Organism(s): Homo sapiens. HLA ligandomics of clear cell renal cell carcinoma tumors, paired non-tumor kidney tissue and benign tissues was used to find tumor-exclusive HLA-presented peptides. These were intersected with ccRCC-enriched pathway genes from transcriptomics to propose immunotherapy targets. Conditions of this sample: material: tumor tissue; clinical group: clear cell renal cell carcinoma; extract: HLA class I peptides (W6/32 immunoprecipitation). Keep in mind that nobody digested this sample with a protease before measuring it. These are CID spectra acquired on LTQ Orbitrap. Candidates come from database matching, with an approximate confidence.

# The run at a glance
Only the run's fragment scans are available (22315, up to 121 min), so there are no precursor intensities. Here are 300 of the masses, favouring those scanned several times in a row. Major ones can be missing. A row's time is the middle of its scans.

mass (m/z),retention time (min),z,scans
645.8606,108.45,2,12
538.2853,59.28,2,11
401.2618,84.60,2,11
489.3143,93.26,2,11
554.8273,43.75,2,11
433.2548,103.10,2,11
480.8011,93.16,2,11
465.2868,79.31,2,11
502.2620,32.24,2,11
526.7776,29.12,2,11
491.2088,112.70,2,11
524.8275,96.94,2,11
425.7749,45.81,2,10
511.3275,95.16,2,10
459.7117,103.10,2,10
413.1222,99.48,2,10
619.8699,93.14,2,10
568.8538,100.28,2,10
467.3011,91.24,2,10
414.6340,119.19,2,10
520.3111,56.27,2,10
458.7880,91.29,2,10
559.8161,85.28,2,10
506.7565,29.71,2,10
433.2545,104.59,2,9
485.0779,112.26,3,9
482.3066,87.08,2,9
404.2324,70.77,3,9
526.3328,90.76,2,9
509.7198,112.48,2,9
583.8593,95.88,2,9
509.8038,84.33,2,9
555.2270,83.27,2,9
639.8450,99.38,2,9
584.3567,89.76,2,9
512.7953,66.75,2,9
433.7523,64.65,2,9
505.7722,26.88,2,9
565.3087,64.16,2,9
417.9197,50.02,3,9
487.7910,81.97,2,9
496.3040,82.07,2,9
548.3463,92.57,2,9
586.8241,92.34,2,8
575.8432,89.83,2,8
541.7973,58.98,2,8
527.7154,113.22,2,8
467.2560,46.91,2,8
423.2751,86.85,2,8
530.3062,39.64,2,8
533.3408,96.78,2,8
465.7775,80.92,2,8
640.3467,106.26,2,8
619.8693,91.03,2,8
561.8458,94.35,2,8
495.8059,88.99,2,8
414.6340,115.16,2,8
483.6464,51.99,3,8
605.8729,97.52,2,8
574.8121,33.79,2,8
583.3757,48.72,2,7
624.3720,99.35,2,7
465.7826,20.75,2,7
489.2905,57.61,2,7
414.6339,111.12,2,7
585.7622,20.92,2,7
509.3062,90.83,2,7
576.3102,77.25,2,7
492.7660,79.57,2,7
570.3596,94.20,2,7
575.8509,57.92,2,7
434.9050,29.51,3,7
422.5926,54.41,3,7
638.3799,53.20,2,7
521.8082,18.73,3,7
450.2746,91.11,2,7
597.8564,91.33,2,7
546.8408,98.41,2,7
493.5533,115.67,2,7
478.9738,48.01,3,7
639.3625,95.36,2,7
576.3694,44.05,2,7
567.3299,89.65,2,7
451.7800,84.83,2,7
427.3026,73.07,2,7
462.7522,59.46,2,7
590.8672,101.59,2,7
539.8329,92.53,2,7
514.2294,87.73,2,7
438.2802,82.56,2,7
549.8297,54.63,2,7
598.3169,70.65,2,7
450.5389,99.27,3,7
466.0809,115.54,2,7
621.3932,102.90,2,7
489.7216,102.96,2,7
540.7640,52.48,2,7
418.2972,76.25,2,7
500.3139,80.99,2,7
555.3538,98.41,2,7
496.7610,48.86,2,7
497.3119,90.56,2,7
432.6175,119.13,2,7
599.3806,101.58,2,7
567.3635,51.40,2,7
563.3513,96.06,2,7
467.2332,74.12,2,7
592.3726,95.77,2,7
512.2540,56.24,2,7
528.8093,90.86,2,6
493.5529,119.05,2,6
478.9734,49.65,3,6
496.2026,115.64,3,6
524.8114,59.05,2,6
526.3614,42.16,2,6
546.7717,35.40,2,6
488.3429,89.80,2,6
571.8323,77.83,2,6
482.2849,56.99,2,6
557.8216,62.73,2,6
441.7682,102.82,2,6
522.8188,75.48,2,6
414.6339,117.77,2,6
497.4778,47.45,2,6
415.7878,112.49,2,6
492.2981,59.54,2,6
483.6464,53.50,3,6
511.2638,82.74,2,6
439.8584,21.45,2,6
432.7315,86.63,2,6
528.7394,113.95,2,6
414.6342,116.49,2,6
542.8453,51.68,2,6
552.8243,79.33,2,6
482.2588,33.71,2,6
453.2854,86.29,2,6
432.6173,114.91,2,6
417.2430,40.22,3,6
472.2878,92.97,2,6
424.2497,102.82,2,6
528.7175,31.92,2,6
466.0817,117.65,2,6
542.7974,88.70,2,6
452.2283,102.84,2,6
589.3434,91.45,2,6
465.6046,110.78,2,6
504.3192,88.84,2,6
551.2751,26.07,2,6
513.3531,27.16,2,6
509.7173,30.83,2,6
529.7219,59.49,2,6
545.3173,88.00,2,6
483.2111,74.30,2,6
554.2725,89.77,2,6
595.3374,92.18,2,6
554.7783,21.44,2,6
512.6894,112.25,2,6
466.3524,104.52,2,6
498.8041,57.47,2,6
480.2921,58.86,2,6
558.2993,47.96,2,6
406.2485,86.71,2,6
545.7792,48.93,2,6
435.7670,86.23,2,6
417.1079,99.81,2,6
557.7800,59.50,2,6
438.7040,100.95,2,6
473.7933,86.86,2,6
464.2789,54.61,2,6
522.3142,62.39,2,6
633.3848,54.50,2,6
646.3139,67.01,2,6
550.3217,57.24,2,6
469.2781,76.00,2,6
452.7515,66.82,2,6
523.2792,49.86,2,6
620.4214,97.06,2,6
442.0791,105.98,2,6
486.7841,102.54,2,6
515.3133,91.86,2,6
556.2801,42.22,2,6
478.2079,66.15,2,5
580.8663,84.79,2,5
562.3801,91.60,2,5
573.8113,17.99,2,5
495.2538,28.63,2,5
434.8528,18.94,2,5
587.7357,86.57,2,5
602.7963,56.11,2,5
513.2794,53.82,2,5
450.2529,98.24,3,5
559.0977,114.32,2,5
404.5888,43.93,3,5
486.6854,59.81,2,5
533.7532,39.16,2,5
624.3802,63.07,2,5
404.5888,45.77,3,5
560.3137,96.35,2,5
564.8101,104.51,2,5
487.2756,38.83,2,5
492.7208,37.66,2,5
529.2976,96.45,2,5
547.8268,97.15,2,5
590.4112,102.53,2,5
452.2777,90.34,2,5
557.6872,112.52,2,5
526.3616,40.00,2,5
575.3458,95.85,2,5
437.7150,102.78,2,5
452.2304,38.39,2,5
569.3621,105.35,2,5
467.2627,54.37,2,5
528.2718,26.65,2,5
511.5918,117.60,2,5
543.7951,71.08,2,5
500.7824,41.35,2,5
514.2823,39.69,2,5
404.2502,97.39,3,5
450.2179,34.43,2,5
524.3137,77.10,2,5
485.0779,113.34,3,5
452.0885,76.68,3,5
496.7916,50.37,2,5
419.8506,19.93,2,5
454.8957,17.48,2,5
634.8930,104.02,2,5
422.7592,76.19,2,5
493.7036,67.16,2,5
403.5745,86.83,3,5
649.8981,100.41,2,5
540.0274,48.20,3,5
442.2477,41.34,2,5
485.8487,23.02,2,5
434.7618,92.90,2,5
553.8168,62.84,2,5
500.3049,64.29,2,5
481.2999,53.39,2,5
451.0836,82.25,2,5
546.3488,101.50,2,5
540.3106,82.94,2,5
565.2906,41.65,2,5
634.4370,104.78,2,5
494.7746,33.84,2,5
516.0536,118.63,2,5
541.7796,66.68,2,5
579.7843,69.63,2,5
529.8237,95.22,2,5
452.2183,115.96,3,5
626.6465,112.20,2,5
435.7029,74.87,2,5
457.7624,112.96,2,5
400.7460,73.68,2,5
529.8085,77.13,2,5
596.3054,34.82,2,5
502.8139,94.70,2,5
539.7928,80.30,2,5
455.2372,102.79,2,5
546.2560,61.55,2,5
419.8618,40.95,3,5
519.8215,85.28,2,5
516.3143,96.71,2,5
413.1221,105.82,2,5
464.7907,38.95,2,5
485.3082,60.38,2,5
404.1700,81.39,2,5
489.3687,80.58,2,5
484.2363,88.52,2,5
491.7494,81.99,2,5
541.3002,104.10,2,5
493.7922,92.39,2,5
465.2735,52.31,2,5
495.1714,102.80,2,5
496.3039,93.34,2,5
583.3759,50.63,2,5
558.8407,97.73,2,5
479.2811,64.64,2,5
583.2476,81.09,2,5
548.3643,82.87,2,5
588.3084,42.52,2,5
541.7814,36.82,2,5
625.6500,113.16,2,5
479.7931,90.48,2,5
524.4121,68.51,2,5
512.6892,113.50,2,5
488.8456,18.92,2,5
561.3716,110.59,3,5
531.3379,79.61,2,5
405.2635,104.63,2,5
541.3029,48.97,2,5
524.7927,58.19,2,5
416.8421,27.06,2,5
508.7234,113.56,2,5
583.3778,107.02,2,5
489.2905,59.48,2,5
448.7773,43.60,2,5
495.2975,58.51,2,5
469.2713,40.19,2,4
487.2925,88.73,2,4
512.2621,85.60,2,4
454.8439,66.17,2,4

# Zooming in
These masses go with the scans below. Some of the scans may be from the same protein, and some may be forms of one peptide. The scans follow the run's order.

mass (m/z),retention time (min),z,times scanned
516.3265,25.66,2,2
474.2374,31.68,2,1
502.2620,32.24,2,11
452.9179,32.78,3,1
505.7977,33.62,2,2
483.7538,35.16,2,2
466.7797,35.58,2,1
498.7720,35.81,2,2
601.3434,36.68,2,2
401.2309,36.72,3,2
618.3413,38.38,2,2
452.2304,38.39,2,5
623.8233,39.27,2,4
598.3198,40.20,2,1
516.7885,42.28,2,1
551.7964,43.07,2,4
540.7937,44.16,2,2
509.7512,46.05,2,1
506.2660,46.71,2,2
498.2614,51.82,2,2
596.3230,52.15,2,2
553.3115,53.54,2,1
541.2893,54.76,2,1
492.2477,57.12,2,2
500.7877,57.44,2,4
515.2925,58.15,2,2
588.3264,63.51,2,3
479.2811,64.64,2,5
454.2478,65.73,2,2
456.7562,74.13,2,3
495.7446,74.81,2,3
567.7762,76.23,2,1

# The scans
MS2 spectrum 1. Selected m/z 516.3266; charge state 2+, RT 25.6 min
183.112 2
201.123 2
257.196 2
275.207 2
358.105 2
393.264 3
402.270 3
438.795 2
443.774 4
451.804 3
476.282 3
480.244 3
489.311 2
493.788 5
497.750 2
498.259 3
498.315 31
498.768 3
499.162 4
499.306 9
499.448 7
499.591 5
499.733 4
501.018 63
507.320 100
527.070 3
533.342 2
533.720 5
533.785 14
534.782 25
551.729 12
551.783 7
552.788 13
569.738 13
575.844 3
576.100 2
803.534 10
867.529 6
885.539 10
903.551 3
ID: EVSSIIKKK
Estimated confidence: firm
Next best: n/a
Protein: ADP-ribosylation factor GTPase-activating protein 3 (ARFGAP3, Q9NP61)
Explained peaks:
201.123  a2
257.196  y2-H2O
275.207  y2
393.264  y7-H2O++
402.270  y7++
451.804  y8++
498.259  b5-H2O
507.320  parent-H2O++
803.534  y7
867.529  b8-H2O
885.539  b8

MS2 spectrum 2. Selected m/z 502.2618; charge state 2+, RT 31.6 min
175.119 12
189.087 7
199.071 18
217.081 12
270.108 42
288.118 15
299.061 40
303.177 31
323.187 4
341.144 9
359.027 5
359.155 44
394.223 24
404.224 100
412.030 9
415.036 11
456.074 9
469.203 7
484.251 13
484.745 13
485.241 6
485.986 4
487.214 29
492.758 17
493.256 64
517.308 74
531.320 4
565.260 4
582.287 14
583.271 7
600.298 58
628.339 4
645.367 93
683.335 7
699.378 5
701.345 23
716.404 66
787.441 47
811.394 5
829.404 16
ID: DTAAQITQR
Estimated confidence: firm
Next best: n/a
Protein: HLA class I histocompatibility antigen, B alpha chain (HLA-B, P01889) (or a close relative)
Explained peaks:
175.119  y1
189.087  a2
199.071  b2-H2O
217.081  b2
270.108  b3-H2O
288.118  b3
303.177  y2
323.187  y5++
341.144  b4-H2O
359.155  b4
394.223  y7++
404.224  y3
469.203  b5-H2O
487.214  b5
493.256  parent-H2O++
517.308  y4
582.287  b6-H2O
583.271  b6-NH3
600.298  b6
628.339  y5-NH3
645.367  y5
683.335  b7-H2O
699.378  y6-NH3
701.345  b7
716.404  y6
787.441  y7
811.394  b8-H2O
829.404  b8

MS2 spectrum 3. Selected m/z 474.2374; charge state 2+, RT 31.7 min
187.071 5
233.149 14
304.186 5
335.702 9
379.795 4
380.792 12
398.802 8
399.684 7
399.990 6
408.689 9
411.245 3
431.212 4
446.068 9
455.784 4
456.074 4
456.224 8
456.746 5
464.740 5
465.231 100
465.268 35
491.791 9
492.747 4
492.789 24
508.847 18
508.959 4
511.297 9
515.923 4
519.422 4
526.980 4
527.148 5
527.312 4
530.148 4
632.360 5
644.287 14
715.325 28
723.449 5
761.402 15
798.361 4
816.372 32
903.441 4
ID: GEEKEAATL
Estimated confidence: firm
Next best: n/a
Protein: Hepatoma-derived growth factor (HDGF, P51858)
Explained peaks:
187.071  b2
233.149  y2
304.186  y3
399.684  b8-H2O++
408.689  b8++
465.231  parent-H2O++
632.360  y6
644.287  b6
715.325  b7
761.402  y7
798.361  b8-H2O
816.372  b8

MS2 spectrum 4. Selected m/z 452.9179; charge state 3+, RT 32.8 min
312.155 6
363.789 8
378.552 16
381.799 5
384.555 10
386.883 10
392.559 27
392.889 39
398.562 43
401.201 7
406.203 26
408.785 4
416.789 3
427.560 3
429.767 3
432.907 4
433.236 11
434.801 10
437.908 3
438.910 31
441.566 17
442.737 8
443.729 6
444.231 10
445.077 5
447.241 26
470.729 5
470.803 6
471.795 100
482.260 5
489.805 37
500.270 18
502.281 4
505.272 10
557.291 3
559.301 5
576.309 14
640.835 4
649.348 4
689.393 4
ID: RQRFRQFRY
Estimated confidence: tentative
Next best: n/a
Protein: SCAN domain-containing protein 1 (SCAND1, P57086) (or a close relative), if the peptide is right
Explained peaks:
447.241  parent-NH3+++

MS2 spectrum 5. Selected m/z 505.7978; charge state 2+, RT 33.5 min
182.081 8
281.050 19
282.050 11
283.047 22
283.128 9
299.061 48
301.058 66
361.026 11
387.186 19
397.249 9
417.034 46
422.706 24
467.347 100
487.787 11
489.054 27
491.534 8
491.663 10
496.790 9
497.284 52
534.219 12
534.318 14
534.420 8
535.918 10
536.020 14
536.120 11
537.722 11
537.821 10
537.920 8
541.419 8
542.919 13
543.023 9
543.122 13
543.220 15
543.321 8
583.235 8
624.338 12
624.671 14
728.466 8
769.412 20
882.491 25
ID: KIKTIGSTY
Estimated confidence: firm
Next best: n/a
Protein: Adenylate cyclase type 3 (ADCY3, O60266) (or a close relative)
Explained peaks:
182.081  y1
283.128  y2
496.790  parent-H2O++
497.284  parent-NH3++
728.466  b7
769.412  y7
882.491  y8

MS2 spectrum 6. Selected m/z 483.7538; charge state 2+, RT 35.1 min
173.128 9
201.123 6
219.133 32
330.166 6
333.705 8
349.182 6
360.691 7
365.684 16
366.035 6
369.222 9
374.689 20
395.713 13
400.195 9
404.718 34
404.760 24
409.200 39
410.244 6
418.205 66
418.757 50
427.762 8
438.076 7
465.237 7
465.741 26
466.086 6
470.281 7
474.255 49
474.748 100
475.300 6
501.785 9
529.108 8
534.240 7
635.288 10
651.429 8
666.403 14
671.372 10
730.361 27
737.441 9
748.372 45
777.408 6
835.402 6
ID: SAHTHTLSL
Estimated confidence: firm
Next best: n/a
Protein: Laminin subunit beta-2 (LAMB2, P55268)
Explained peaks:
201.123  y2-H2O
219.133  y2
365.684  b7-H2O++
374.689  b7++
395.713  y7-H2O++
404.718  y7++
409.200  b8-H2O++
418.205  b8++
474.748  parent-H2O++
534.240  b5
635.288  b6
671.372  y6
730.361  b7-H2O
748.372  b7
835.402  b8

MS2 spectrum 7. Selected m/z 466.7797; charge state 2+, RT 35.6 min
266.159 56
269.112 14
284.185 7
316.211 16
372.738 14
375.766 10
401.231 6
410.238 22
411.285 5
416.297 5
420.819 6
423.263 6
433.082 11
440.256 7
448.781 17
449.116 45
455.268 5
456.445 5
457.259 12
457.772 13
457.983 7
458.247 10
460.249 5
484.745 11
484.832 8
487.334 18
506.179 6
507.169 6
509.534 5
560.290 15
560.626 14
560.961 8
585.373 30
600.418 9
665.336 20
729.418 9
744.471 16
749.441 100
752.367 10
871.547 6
ID: STGSIAKRL
Estimated confidence: good
Next best: n/a
Protein: Fructose-bisphosphate aldolase A (ALDOA, P04075)
Explained peaks:
372.738  y7++
401.231  b8++
416.297  y3
423.263  y8++
457.772  parent-H2O++
487.334  y4
600.418  y5
744.471  y7

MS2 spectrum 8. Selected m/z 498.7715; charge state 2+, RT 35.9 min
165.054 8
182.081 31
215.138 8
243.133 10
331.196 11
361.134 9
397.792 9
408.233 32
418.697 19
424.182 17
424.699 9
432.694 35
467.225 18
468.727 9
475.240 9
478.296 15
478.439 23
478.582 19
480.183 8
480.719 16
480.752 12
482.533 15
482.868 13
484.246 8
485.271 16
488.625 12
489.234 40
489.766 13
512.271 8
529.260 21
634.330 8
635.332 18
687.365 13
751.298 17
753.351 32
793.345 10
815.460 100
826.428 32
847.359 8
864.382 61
ID: AVSQVTTKY
Estimated confidence: good
Next best: n/a
Protein: Beta-1,4 N-acetylgalactosaminyltransferase 1 (B4GALNT1, Q00973)
Explained peaks:
182.081  y1
331.196  TTK internal
408.233  b8++
485.271  b5
489.766  parent-H2O++
512.271  y4
687.365  b7
815.460  b8
826.428  y7
Looks chimeric with: IESHPDNAL [z=2] - b2 243.133, b4 467.225, y5 529.260, y7 753.351, b7 793.345, b8 864.382

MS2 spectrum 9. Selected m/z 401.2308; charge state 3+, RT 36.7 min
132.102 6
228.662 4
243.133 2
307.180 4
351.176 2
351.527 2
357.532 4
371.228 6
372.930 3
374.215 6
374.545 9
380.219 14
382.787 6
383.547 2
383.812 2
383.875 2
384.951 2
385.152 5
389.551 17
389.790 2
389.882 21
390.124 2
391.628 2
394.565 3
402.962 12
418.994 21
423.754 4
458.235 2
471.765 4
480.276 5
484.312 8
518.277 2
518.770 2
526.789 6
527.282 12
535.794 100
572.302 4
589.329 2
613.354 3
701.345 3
ID: KELIEKNSQL
Estimated confidence: firm
Next best: n/a
Protein: TSC22 domain family protein 1 (TSC22D1, Q15714)
Explained peaks:
132.102  y1
243.133  y2-NH3
307.180  b5++
351.176  y6-NH3++
371.228  b3
458.235  KNSQ internal
471.765  b8++
484.312  b4
526.789  b9-H2O++
527.282  b9-NH3++
535.794  b9++
572.302  y5-NH3
589.329  y5
613.354  b5
701.345  y6-NH3

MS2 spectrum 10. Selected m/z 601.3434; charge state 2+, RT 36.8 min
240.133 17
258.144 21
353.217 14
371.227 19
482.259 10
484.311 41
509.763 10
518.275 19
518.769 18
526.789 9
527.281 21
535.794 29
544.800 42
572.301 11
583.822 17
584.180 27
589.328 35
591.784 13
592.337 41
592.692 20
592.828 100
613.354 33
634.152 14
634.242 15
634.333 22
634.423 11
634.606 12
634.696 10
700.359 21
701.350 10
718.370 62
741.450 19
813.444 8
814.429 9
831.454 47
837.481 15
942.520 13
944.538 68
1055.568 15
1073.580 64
The same neutral mass as scan 9, in a different charge state and at about the same time. Recurring here: that scan's b3, b4, b5, b9++ and y5.
ID: KELIEKNSQL
Estimated confidence: firm
Next best: n/a
Protein: TSC22 domain family protein 1 (TSC22D1, Q15714)
Explained peaks:
240.133  b2-H2O
258.144  b2
353.217  b3-H2O
371.227  b3
484.311  b4
526.789  b9-H2O++
527.281  b9-NH3++
535.794  b9++
572.301  y5-NH3
589.328  y5
592.337  parent-H2O++
592.828  parent-NH3++
613.354  b5
700.359  y6-H2O
701.350  y6-NH3
718.370  y6
741.450  b6
813.444  y7-H2O
814.429  y7-NH3
831.454  y7
837.481  b7-H2O
942.520  b8
944.538  y8
1055.568  y9-H2O
1073.580  y9

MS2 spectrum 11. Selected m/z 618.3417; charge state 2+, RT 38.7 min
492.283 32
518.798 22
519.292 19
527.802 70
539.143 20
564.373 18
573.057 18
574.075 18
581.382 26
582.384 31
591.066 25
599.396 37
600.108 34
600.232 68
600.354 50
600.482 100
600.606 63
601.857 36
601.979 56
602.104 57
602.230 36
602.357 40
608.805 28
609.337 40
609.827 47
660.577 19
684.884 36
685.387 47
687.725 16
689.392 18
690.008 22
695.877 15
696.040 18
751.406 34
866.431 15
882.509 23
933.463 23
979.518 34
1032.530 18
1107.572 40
ID: KQIDRQLTAY
Estimated confidence: firm
Next best: n/a
Protein: Cytoplasmic dynein 1 heavy chain 1 (DYNC1H1, Q14204)
Explained peaks:
492.283  b8++
518.798  b9-H2O++
519.292  b9-NH3++
527.802  b9++
609.337  parent-H2O++
609.827  parent-NH3++
751.406  y6
866.431  y7
882.509  b7
979.518  y8
1107.572  y9
Looks chimeric with: TTVDESQVVTR [z=2] - y5 602.357, y6 689.392, y8 933.463, y9 1032.530

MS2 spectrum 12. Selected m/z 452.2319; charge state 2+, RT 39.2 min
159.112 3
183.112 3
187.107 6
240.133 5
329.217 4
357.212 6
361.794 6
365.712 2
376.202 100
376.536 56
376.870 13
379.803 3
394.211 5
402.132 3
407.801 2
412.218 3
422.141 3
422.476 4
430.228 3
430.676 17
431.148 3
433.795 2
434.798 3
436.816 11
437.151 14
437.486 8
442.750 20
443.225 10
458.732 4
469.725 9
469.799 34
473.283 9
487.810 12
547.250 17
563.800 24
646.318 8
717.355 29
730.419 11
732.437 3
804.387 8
ID: VSAVVHEY
Estimated confidence: firm
Next best: n/a
Protein: Sterol O-acyltransferase 1 (SOAT1, P35610)
Explained peaks:
159.112  a2
187.107  b2
240.133  b3-H2O
329.217  a4
357.212  b4
443.225  parent-H2O++
547.250  y4
646.318  y5
717.355  y6
804.387  y7

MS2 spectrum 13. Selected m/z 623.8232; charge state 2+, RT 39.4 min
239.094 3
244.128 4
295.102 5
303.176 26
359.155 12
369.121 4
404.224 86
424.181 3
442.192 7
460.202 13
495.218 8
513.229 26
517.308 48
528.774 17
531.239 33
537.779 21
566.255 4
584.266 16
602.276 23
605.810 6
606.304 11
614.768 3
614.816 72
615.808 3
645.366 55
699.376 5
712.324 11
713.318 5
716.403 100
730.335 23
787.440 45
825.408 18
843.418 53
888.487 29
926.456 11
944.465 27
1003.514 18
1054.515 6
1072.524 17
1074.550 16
Compared with scan 2, this peptide measures about 243.12 Da heavier. The peaks in common include that scan's y2, y3, y4, y5, y6 and y7. Shifted by that mass: scan 2's b2 to 460.202 (b5 here), b3 to 531.239 (b6 here), b4 to 602.276 (b7 here), b5 to 730.335 (b8 here), b6 to 843.418 (b9 here).
ID: TAADTAAQITQR
Estimated confidence: firm
Next best: n/a
Protein: HLA class I histocompatibility antigen, B alpha chain (HLA-B, P01889) (or a close relative)
Explained peaks:
244.128  b3
303.176  y2
359.155  b4
404.224  y3
442.192  b5-H2O
460.202  b5
513.229  b6-H2O
517.308  y4
528.774  y10-H2O++
531.239  b6
537.779  y10++
584.266  b7-H2O
602.276  b7
614.816  parent-H2O++
645.366  y5
699.376  y6-NH3
712.324  b8-H2O
716.403  y6
730.335  b8
787.440  y7
825.408  b9-H2O
843.418  b9
888.487  y8
926.456  b10-H2O
944.465  b10
1003.514  y9
1054.515  b11-H2O
1072.524  b11
1074.550  y10

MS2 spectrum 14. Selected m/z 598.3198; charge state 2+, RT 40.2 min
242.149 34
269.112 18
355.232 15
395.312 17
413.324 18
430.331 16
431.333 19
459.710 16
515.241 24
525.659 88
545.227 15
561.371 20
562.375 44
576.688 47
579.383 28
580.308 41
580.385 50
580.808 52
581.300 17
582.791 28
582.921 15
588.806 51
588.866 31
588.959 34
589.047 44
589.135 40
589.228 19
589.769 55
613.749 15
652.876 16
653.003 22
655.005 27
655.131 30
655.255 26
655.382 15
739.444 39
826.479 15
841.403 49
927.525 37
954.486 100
ID: IQIKQQSTSY
Estimated confidence: firm
Next best: n/a
Protein: Thyroid receptor-interacting protein 11 (TRIP11, Q15643)
Explained peaks:
242.149  b2
269.112  y2
355.232  b3
739.444  b6
826.479  b7
841.403  y7
927.525  b8
954.486  y8

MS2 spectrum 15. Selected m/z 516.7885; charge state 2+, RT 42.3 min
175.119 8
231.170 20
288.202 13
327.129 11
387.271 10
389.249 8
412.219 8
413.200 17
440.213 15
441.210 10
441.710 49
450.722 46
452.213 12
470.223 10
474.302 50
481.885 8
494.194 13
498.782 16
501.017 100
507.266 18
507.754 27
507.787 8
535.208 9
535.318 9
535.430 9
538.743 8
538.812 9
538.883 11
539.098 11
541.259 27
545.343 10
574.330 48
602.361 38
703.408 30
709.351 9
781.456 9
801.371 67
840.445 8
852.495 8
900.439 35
ID: ETVTGASVIR
Estimated confidence: firm
Next best: n/a
Protein: ATP-binding cassette sub-family C member 3 (ABCC3, O15438)
Explained peaks:
175.119  y1
288.202  y2
387.271  y3
413.200  b4-H2O
470.223  b5-H2O
474.302  y4
507.787  parent-H2O++
541.259  b6-H2O
545.343  y5
602.361  y6
703.408  y7
840.445  b9-H2O

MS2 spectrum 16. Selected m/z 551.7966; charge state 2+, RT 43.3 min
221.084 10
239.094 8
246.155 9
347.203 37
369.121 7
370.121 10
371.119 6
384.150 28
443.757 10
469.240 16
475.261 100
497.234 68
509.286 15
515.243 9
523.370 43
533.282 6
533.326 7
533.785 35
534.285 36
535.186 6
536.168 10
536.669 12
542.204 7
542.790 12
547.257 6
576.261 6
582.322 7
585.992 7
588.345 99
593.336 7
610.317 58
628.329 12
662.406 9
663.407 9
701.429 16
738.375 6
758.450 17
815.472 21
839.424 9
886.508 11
ID: ESAGGLIQTAR
Estimated confidence: firm
Next best: n/a
Protein: Talin-1 (TLN1, Q9Y490)
Explained peaks:
246.155  y2
347.203  y3
384.150  b5-H2O
443.757  y9++
475.261  y4
497.234  b6-H2O
515.243  b6
542.790  parent-H2O++
588.345  y5
610.317  b7-H2O
628.329  b7
701.429  y6
738.375  b8-H2O
758.450  y7
815.472  y8
839.424  b9-H2O
886.508  y9

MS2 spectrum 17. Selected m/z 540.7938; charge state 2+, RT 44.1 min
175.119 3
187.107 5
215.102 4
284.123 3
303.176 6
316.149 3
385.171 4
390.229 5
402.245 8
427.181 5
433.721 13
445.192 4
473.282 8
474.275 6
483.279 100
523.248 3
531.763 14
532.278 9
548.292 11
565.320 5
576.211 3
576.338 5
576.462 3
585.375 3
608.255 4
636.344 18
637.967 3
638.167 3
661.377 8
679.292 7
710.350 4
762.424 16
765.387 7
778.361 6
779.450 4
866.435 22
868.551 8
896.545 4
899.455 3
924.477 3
ID: DSVTIFRSR
Estimated confidence: firm
Next best: n/a
Protein: Integrin alpha-6 (ITGA6, P23229)
Explained peaks:
175.119  y1
187.107  SV internal
284.123  b3-H2O
385.171  b4-H2O
390.229  y6++
474.275  y8-H2O++
483.279  y8++
532.278  parent-NH3++
548.292  y4-NH3
565.320  y4
661.377  y5-NH3
762.424  y6-NH3
779.450  y6
Looks chimeric with: DVTEYAVQR [z=2] - b2 215.102, y2 303.176, b3 316.149, y3 402.245, b4 445.192, y4 473.282, b5 608.255, y5 636.344, b6 679.292, y6 765.387, b7 778.361, y7 866.435

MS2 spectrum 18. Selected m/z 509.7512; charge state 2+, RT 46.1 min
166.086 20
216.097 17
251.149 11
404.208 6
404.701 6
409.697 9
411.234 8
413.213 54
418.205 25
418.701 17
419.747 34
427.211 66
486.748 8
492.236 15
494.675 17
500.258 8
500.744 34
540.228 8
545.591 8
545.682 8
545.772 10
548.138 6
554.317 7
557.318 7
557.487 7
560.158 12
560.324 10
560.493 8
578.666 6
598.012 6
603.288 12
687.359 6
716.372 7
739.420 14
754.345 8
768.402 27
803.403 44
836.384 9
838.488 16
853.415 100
ID: SQSLSHNVF
Estimated confidence: firm
Next best: n/a
Protein: E3 ubiquitin-protein ligase MSL2 (MSL2, Q9HCI7)
Explained peaks:
166.086  y1
216.097  b2
418.205  b8-H2O++
418.701  b8-NH3++
427.211  b8++
500.744  parent-H2O++
603.288  y5
716.372  y6
754.345  b7
803.403  y7
836.384  b8-NH3
853.415  b8

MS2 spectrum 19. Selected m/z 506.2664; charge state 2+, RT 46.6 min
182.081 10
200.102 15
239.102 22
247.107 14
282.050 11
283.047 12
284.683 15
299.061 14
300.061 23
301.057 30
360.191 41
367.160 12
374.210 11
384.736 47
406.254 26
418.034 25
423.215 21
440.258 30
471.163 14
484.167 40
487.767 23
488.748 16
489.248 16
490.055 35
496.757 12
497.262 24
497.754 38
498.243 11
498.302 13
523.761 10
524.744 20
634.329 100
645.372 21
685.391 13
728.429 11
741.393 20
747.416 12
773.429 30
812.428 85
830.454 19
ID: AQAKVFGAGY
Estimated confidence: firm
Next best: n/a
Protein: Immunoglobulin-binding protein 1 family member C (IGBP1C, A0A1W2PR95) (or a close relative)
Explained peaks:
182.081  y1
200.102  b2
239.102  y2
367.160  y4
497.262  parent-H2O++
497.754  parent-NH3++
498.302  b5
645.372  b6
741.393  y7
773.429  b8
812.428  y8
830.454  b9

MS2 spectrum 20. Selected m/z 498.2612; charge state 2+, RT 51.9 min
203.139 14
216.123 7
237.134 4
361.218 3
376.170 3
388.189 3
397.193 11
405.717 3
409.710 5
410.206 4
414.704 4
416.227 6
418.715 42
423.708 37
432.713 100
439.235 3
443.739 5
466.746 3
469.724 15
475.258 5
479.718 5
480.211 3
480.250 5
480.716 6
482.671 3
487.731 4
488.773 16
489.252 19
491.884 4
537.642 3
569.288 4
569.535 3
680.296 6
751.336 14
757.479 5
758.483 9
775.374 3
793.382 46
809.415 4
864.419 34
ID: GEHTPSALAI
Estimated confidence: fair
Next best: n/a
Protein: Fructose-bisphosphate aldolase A (ALDOA, P04075), if the peptide is right
Explained peaks:
203.139  y2
388.189  b8-H2O++
397.193  b8++
423.708  b9-H2O++
432.713  b9++
489.252  parent-H2O++
680.296  b7
775.374  b8-H2O
793.382  b8
864.419  b9

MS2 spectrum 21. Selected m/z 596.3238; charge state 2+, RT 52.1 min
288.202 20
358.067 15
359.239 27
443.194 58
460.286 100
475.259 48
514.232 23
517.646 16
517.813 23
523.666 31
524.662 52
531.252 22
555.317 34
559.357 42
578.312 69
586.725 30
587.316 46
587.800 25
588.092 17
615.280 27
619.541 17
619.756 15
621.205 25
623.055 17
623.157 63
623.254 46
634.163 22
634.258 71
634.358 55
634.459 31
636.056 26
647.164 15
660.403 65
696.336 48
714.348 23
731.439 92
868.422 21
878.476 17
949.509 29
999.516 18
ID: EIAM[Oxidation]ATVTALR
Estimated confidence: firm
Next best: n/a
Protein: Fructose-bisphosphate aldolase A (ALDOA, P04075) (or a close relative)
Explained peaks:
288.202  y2
359.239  y3
443.194  b4-H2O
460.286  y4
475.259  y9++
514.232  b5-H2O
559.357  y5
587.316  parent-H2O++
615.280  b6-H2O
660.403  y6
714.348  b7-H2O
731.439  y7
878.476  y8
949.509  y9
999.516  b10-H2O

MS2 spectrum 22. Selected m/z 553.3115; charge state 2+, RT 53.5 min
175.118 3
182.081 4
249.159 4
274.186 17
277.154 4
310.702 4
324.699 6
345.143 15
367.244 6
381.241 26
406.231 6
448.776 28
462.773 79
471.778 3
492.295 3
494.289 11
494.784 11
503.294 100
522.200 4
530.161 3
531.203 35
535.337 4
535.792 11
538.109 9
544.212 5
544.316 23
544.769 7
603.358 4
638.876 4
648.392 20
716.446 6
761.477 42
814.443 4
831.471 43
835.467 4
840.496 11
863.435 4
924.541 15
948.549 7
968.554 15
ID: HQRIILYY
Estimated confidence: firm
Next best: n/a
Protein: Collagen alpha-1(XV) chain (COL15A1, P39059)
Explained peaks:
182.081  y1
249.159  LY-CO internal
277.154  LY internal
324.699  b5++
345.143  y2
381.241  b6++
462.773  b7++
648.392  b5
761.477  b6
840.496  y6
924.541  b7
968.554  y7
Looks chimeric with: RLAVYIDRV [z=2] - y2 274.186, b5 603.358, b6 716.446, b7 831.471, y7 835.467, y8 948.549

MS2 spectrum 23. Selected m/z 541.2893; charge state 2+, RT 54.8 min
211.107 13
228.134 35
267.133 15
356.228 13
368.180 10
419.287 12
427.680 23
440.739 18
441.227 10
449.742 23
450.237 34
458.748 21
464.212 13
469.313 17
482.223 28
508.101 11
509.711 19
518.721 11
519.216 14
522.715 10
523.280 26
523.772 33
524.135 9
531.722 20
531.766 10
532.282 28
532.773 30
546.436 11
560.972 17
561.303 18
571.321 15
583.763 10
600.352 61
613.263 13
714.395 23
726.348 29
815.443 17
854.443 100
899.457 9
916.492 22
ID: VQKLMNTTF
Estimated confidence: firm
Next best: n/a
Protein: Rho GTPase-activating protein 42 (ARHGAP42, A6NI28)
Explained peaks:
211.107  b2-NH3
228.134  b2
267.133  y2
356.228  b3
368.180  y3
449.742  b8-H2O++
450.237  b8-NH3++
458.748  b8++
464.212  y4-H2O
469.313  b4
482.223  y4
532.282  parent-H2O++
532.773  parent-NH3++
600.352  b5
613.263  y5
714.395  b6
726.348  y6
815.443  b7
854.443  y7
899.457  b8-NH3
916.492  b8

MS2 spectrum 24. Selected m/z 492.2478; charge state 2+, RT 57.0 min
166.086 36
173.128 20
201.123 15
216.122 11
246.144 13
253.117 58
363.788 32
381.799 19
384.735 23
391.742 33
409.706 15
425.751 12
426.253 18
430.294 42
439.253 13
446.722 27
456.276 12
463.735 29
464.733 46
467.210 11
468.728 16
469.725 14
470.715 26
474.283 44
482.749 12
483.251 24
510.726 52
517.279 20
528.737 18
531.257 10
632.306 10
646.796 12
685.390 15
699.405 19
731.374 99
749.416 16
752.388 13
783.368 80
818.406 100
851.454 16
ID: TVKGMDVSF
Estimated confidence: firm
Next best: n/a
Protein: tRNA N6-adenosine threonylcarbamoyltransferase (OSGEP, Q9NPF4)
Explained peaks:
166.086  y1
173.128  a2
201.123  b2
253.117  y2
409.706  b8++
467.210  y4
517.279  b5
632.306  b6
731.374  b7
783.368  y7
818.406  b8

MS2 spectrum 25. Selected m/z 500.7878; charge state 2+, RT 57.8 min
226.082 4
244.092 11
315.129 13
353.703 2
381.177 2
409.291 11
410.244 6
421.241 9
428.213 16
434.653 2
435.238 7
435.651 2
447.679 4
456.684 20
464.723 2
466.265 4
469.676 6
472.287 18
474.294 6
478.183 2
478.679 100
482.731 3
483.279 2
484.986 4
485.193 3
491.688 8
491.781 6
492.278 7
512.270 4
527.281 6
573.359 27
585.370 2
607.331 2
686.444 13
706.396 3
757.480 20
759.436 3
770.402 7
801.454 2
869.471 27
ID: NEAIVKDVL
Estimated confidence: firm
Next best: n/a
Protein: Cytoplasmic dynein 1 heavy chain 1 (DYNC1H1, Q14204)
Explained peaks:
226.082  b2-H2O
244.092  b2
315.129  b3
428.213  b4
435.238  b8++
474.294  y4
491.781  parent-H2O++
492.278  parent-NH3++
527.281  b5
573.359  y5
686.444  y6
757.480  y7
770.402  b7
869.471  b8

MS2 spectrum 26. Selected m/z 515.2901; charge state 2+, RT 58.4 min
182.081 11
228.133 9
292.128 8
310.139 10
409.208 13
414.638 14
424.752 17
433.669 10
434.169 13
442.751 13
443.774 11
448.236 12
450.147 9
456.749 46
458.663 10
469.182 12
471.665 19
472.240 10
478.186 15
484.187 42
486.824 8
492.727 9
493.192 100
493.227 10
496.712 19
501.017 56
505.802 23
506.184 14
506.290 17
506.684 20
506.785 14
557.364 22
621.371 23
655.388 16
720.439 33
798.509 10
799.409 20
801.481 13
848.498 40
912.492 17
ID: ALSHLVVQY
Estimated confidence: fair
Next best: HTVGLIVQY - speculative
The fragments do not clearly separate these candidates.
Protein: Regulatory-associated protein of mTOR (RPTOR, Q8N122), if the peptide is right
Explained peaks (best match):
182.081  y1
292.128  y2-H2O
310.139  y2
409.208  y3
424.752  b8++
621.371  b6
720.439  b7
848.498  b8

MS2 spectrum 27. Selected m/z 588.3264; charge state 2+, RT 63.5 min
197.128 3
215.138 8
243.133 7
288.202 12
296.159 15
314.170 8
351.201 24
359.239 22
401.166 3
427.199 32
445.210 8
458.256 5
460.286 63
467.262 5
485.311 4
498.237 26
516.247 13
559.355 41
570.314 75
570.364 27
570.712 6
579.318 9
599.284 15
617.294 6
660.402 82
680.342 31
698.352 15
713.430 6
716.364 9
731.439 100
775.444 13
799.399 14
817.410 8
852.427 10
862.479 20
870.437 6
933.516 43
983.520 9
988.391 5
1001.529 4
Compared with scan 21, this peptide measures about 15.99 Da lighter. The peaks in common include that scan's y2, y3, y4, y5, y6 and y7. Moved by the same mass, divided by the ion's charge: scan 21's y8 to 862.479, y9 to 933.516, y9++ to 467.262.
ID: EIAMATVTALR
Estimated confidence: firm
Next best: n/a
Protein: Fructose-bisphosphate aldolase A (ALDOA, P04075) (or a close relative)
Explained peaks:
215.138  a2
243.133  b2
288.202  y2
296.159  b3-H2O
314.170  b3
359.239  y3
427.199  b4-H2O
445.210  b4
458.256  y9-H2O++
460.286  y4
467.262  y9++
498.237  b5-H2O
516.247  b5
559.355  y5
579.318  parent-H2O++
599.284  b6-H2O
617.294  b6
660.402  y6
698.352  b7-H2O
713.430  y7-H2O
716.364  b7
731.439  y7
799.399  b8-H2O
817.410  b8
862.479  y8
870.437  b9-H2O
933.516  y9
983.520  b10-H2O
1001.529  b10

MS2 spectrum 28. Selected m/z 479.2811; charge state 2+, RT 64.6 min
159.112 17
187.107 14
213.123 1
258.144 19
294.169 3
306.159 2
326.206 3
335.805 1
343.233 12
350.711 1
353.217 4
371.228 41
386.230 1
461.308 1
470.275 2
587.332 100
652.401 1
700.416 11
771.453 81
ID: SVALPAIMR
Estimated confidence: firm
Next best: n/a
Protein: Talin-1 (TLN1, Q9Y490)
Explained peaks:
159.112  a2
187.107  b2
258.144  b3
294.169  y5++
306.159  y2
343.233  a4
350.711  y6++
353.217  b4-H2O
371.228  b4
386.230  y7++
470.275  parent-H2O++
587.332  y5
652.401  b7
700.416  y6
771.453  y7

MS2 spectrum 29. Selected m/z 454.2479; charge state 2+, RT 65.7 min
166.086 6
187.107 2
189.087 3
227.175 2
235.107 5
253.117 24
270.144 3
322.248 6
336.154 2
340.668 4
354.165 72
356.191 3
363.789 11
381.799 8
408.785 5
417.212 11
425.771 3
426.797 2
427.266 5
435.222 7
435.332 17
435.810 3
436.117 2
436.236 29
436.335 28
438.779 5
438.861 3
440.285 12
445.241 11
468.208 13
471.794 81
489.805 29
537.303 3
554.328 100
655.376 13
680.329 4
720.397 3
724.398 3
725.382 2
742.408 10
ID: ALIAASQSF
Estimated confidence: good
Next best: IQNVVTSF - speculative
The fragments do not clearly separate these candidates.
Protein: Talin-1 (TLN1, Q9Y490)
Explained peaks (best match):
166.086  y1
235.107  y2-H2O
253.117  y2
440.285  b5
445.241  parent-H2O++
468.208  y4
655.376  b7
724.398  b8-H2O
725.382  b8-NH3
742.408  b8

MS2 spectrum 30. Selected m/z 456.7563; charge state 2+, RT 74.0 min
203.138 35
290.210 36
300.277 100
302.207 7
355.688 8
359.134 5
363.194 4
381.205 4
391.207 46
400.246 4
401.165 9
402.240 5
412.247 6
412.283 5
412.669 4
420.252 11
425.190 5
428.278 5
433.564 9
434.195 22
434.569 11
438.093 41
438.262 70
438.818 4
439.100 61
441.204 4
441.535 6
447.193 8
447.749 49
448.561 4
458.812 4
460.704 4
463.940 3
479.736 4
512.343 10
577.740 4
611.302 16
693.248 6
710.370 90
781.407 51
ID: VEGDPIVAL
Estimated confidence: firm
Next best: n/a
Protein: Mediator of RNA polymerase II transcription subunit 16 (MED16, Q9Y2X0)
Explained peaks:
203.138  y2
302.207  y3
401.165  b4
447.749  parent-H2O++
512.343  y5
611.302  b6
710.370  b7
781.407  b8

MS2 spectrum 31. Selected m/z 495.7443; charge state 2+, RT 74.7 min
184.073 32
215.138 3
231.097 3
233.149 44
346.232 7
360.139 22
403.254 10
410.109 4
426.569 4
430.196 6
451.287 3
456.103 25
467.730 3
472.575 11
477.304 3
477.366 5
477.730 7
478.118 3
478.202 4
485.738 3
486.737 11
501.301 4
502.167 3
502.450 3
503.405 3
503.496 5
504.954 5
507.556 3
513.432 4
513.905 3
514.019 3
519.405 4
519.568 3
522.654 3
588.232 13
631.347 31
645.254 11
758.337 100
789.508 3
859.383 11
ID: TEEPMGITL
Estimated confidence: firm
Next best: n/a
Protein: 55 kDa erythrocyte membrane protein (MPP1, Q00013)
Explained peaks:
215.138  y2-H2O
231.097  b2
233.149  y2
346.232  y3
360.139  b3
403.254  y4
486.737  parent-H2O++
588.232  b5
631.347  y6
645.254  b6
758.337  b7
859.383  b8

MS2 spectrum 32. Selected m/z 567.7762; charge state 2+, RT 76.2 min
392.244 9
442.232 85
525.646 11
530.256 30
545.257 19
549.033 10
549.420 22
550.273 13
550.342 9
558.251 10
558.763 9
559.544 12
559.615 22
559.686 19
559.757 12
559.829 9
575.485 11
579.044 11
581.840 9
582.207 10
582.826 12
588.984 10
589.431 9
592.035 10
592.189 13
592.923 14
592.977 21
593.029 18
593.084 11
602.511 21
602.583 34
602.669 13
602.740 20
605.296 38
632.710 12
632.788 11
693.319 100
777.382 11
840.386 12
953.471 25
ID: GQATTAYFLY
Estimated confidence: firm
Next best: n/a
Protein: HLA class II histocompatibility antigen gamma chain (CD74, P04233)
Explained peaks:
442.232  y3
530.256  b6
605.296  y4
693.319  b7
777.382  y6
840.386  b8
953.471  b9

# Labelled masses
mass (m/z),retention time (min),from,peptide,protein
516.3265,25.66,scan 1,EVSSIIKKK,ARFGAP3
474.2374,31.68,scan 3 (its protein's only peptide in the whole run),GEEKEAATL,HDGF (rests on one peptide)
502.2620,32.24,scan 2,DTAAQITQR,HLA-B (or a close relative)
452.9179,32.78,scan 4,RQRFRQFRY (uncertain),"SCAND1 (or a close relative), if the peptide is right"
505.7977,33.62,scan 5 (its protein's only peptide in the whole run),KIKTIGSTY,ADCY3 (or a close relative) (rests on one peptide)
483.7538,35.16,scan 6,SAHTHTLSL,LAMB2
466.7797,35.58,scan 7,STGSIAKRL,ALDOA
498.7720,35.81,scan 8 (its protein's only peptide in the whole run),AVSQVTTKY,B4GALNT1 (rests on one peptide)
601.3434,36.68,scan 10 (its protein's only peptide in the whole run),KELIEKNSQL,TSC22D1 (rests on one peptide)
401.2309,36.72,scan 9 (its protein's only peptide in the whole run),KELIEKNSQL,TSC22D1 (rests on one peptide)
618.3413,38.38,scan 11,KQIDRQLTAY,DYNC1H1
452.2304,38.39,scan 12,VSAVVHEY,SOAT1
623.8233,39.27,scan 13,TAADTAAQITQR,HLA-B (or a close relative)
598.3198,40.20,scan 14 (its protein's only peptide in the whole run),IQIKQQSTSY,TRIP11 (rests on one peptide)
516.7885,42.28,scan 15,ETVTGASVIR,ABCC3
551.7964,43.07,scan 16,ESAGGLIQTAR,TLN1
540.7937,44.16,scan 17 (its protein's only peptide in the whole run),DSVTIFRSR,ITGA6 (rests on one peptide)
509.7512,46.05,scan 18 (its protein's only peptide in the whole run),SQSLSHNVF,MSL2 (rests on one peptide)
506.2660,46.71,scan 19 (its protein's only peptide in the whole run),AQAKVFGAGY,IGBP1C (or a close relative) (rests on one peptide)
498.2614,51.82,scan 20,GEHTPSALAI (uncertain),"ALDOA, if the peptide is right"
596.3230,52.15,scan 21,EIAM[Oxidation]ATVTALR,ALDOA (or a close relative)
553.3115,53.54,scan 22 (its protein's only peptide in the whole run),HQRIILYY,COL15A1 (rests on one peptide)
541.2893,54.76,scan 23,VQKLMNTTF,ARHGAP42
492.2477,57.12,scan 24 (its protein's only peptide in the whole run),TVKGMDVSF,OSGEP (rests on one peptide)
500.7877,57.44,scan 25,NEAIVKDVL,DYNC1H1
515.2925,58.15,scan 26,ALSHLVVQY (uncertain),"RPTOR, if the peptide is right"
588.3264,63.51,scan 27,EIAMATVTALR,ALDOA (or a close relative)
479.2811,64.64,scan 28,SVALPAIMR,TLN1
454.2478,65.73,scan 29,ALIAASQSF,TLN1
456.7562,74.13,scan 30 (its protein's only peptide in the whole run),VEGDPIVAL,MED16 (rests on one peptide)
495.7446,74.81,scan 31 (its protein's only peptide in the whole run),TEEPMGITL,MPP1 (rests on one peptide)
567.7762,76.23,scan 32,GQATTAYFLY,CD74

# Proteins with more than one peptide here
- Scans 2 and 13: 2 peptides of HLA class I histocompatibility antigen, B alpha chain (HLA-B, P01889). These scans cover residues 158-169 of its 362 residues. Each could also come from a close relative.
- Scans 7, 21 and 27: 2 peptides of Fructose-bisphosphate aldolase A (ALDOA, P04075). These scans cover residues 36-44 and 248-258 of its 364 residues. 1 of the peptides could also come from a close relative. Scan 20 may belong here too.
- Scans 11 and 25: 2 peptides of Cytoplasmic dynein 1 heavy chain 1 (DYNC1H1, Q14204). These scans cover residues 652-661 and 1442-1450 of its 4646 residues.
- Scans 16, 28 and 29: 3 peptides of Talin-1 (TLN1, Q9Y490). These scans cover residues 446-454, 985-993 and 1608-1618 of its 2541 residues.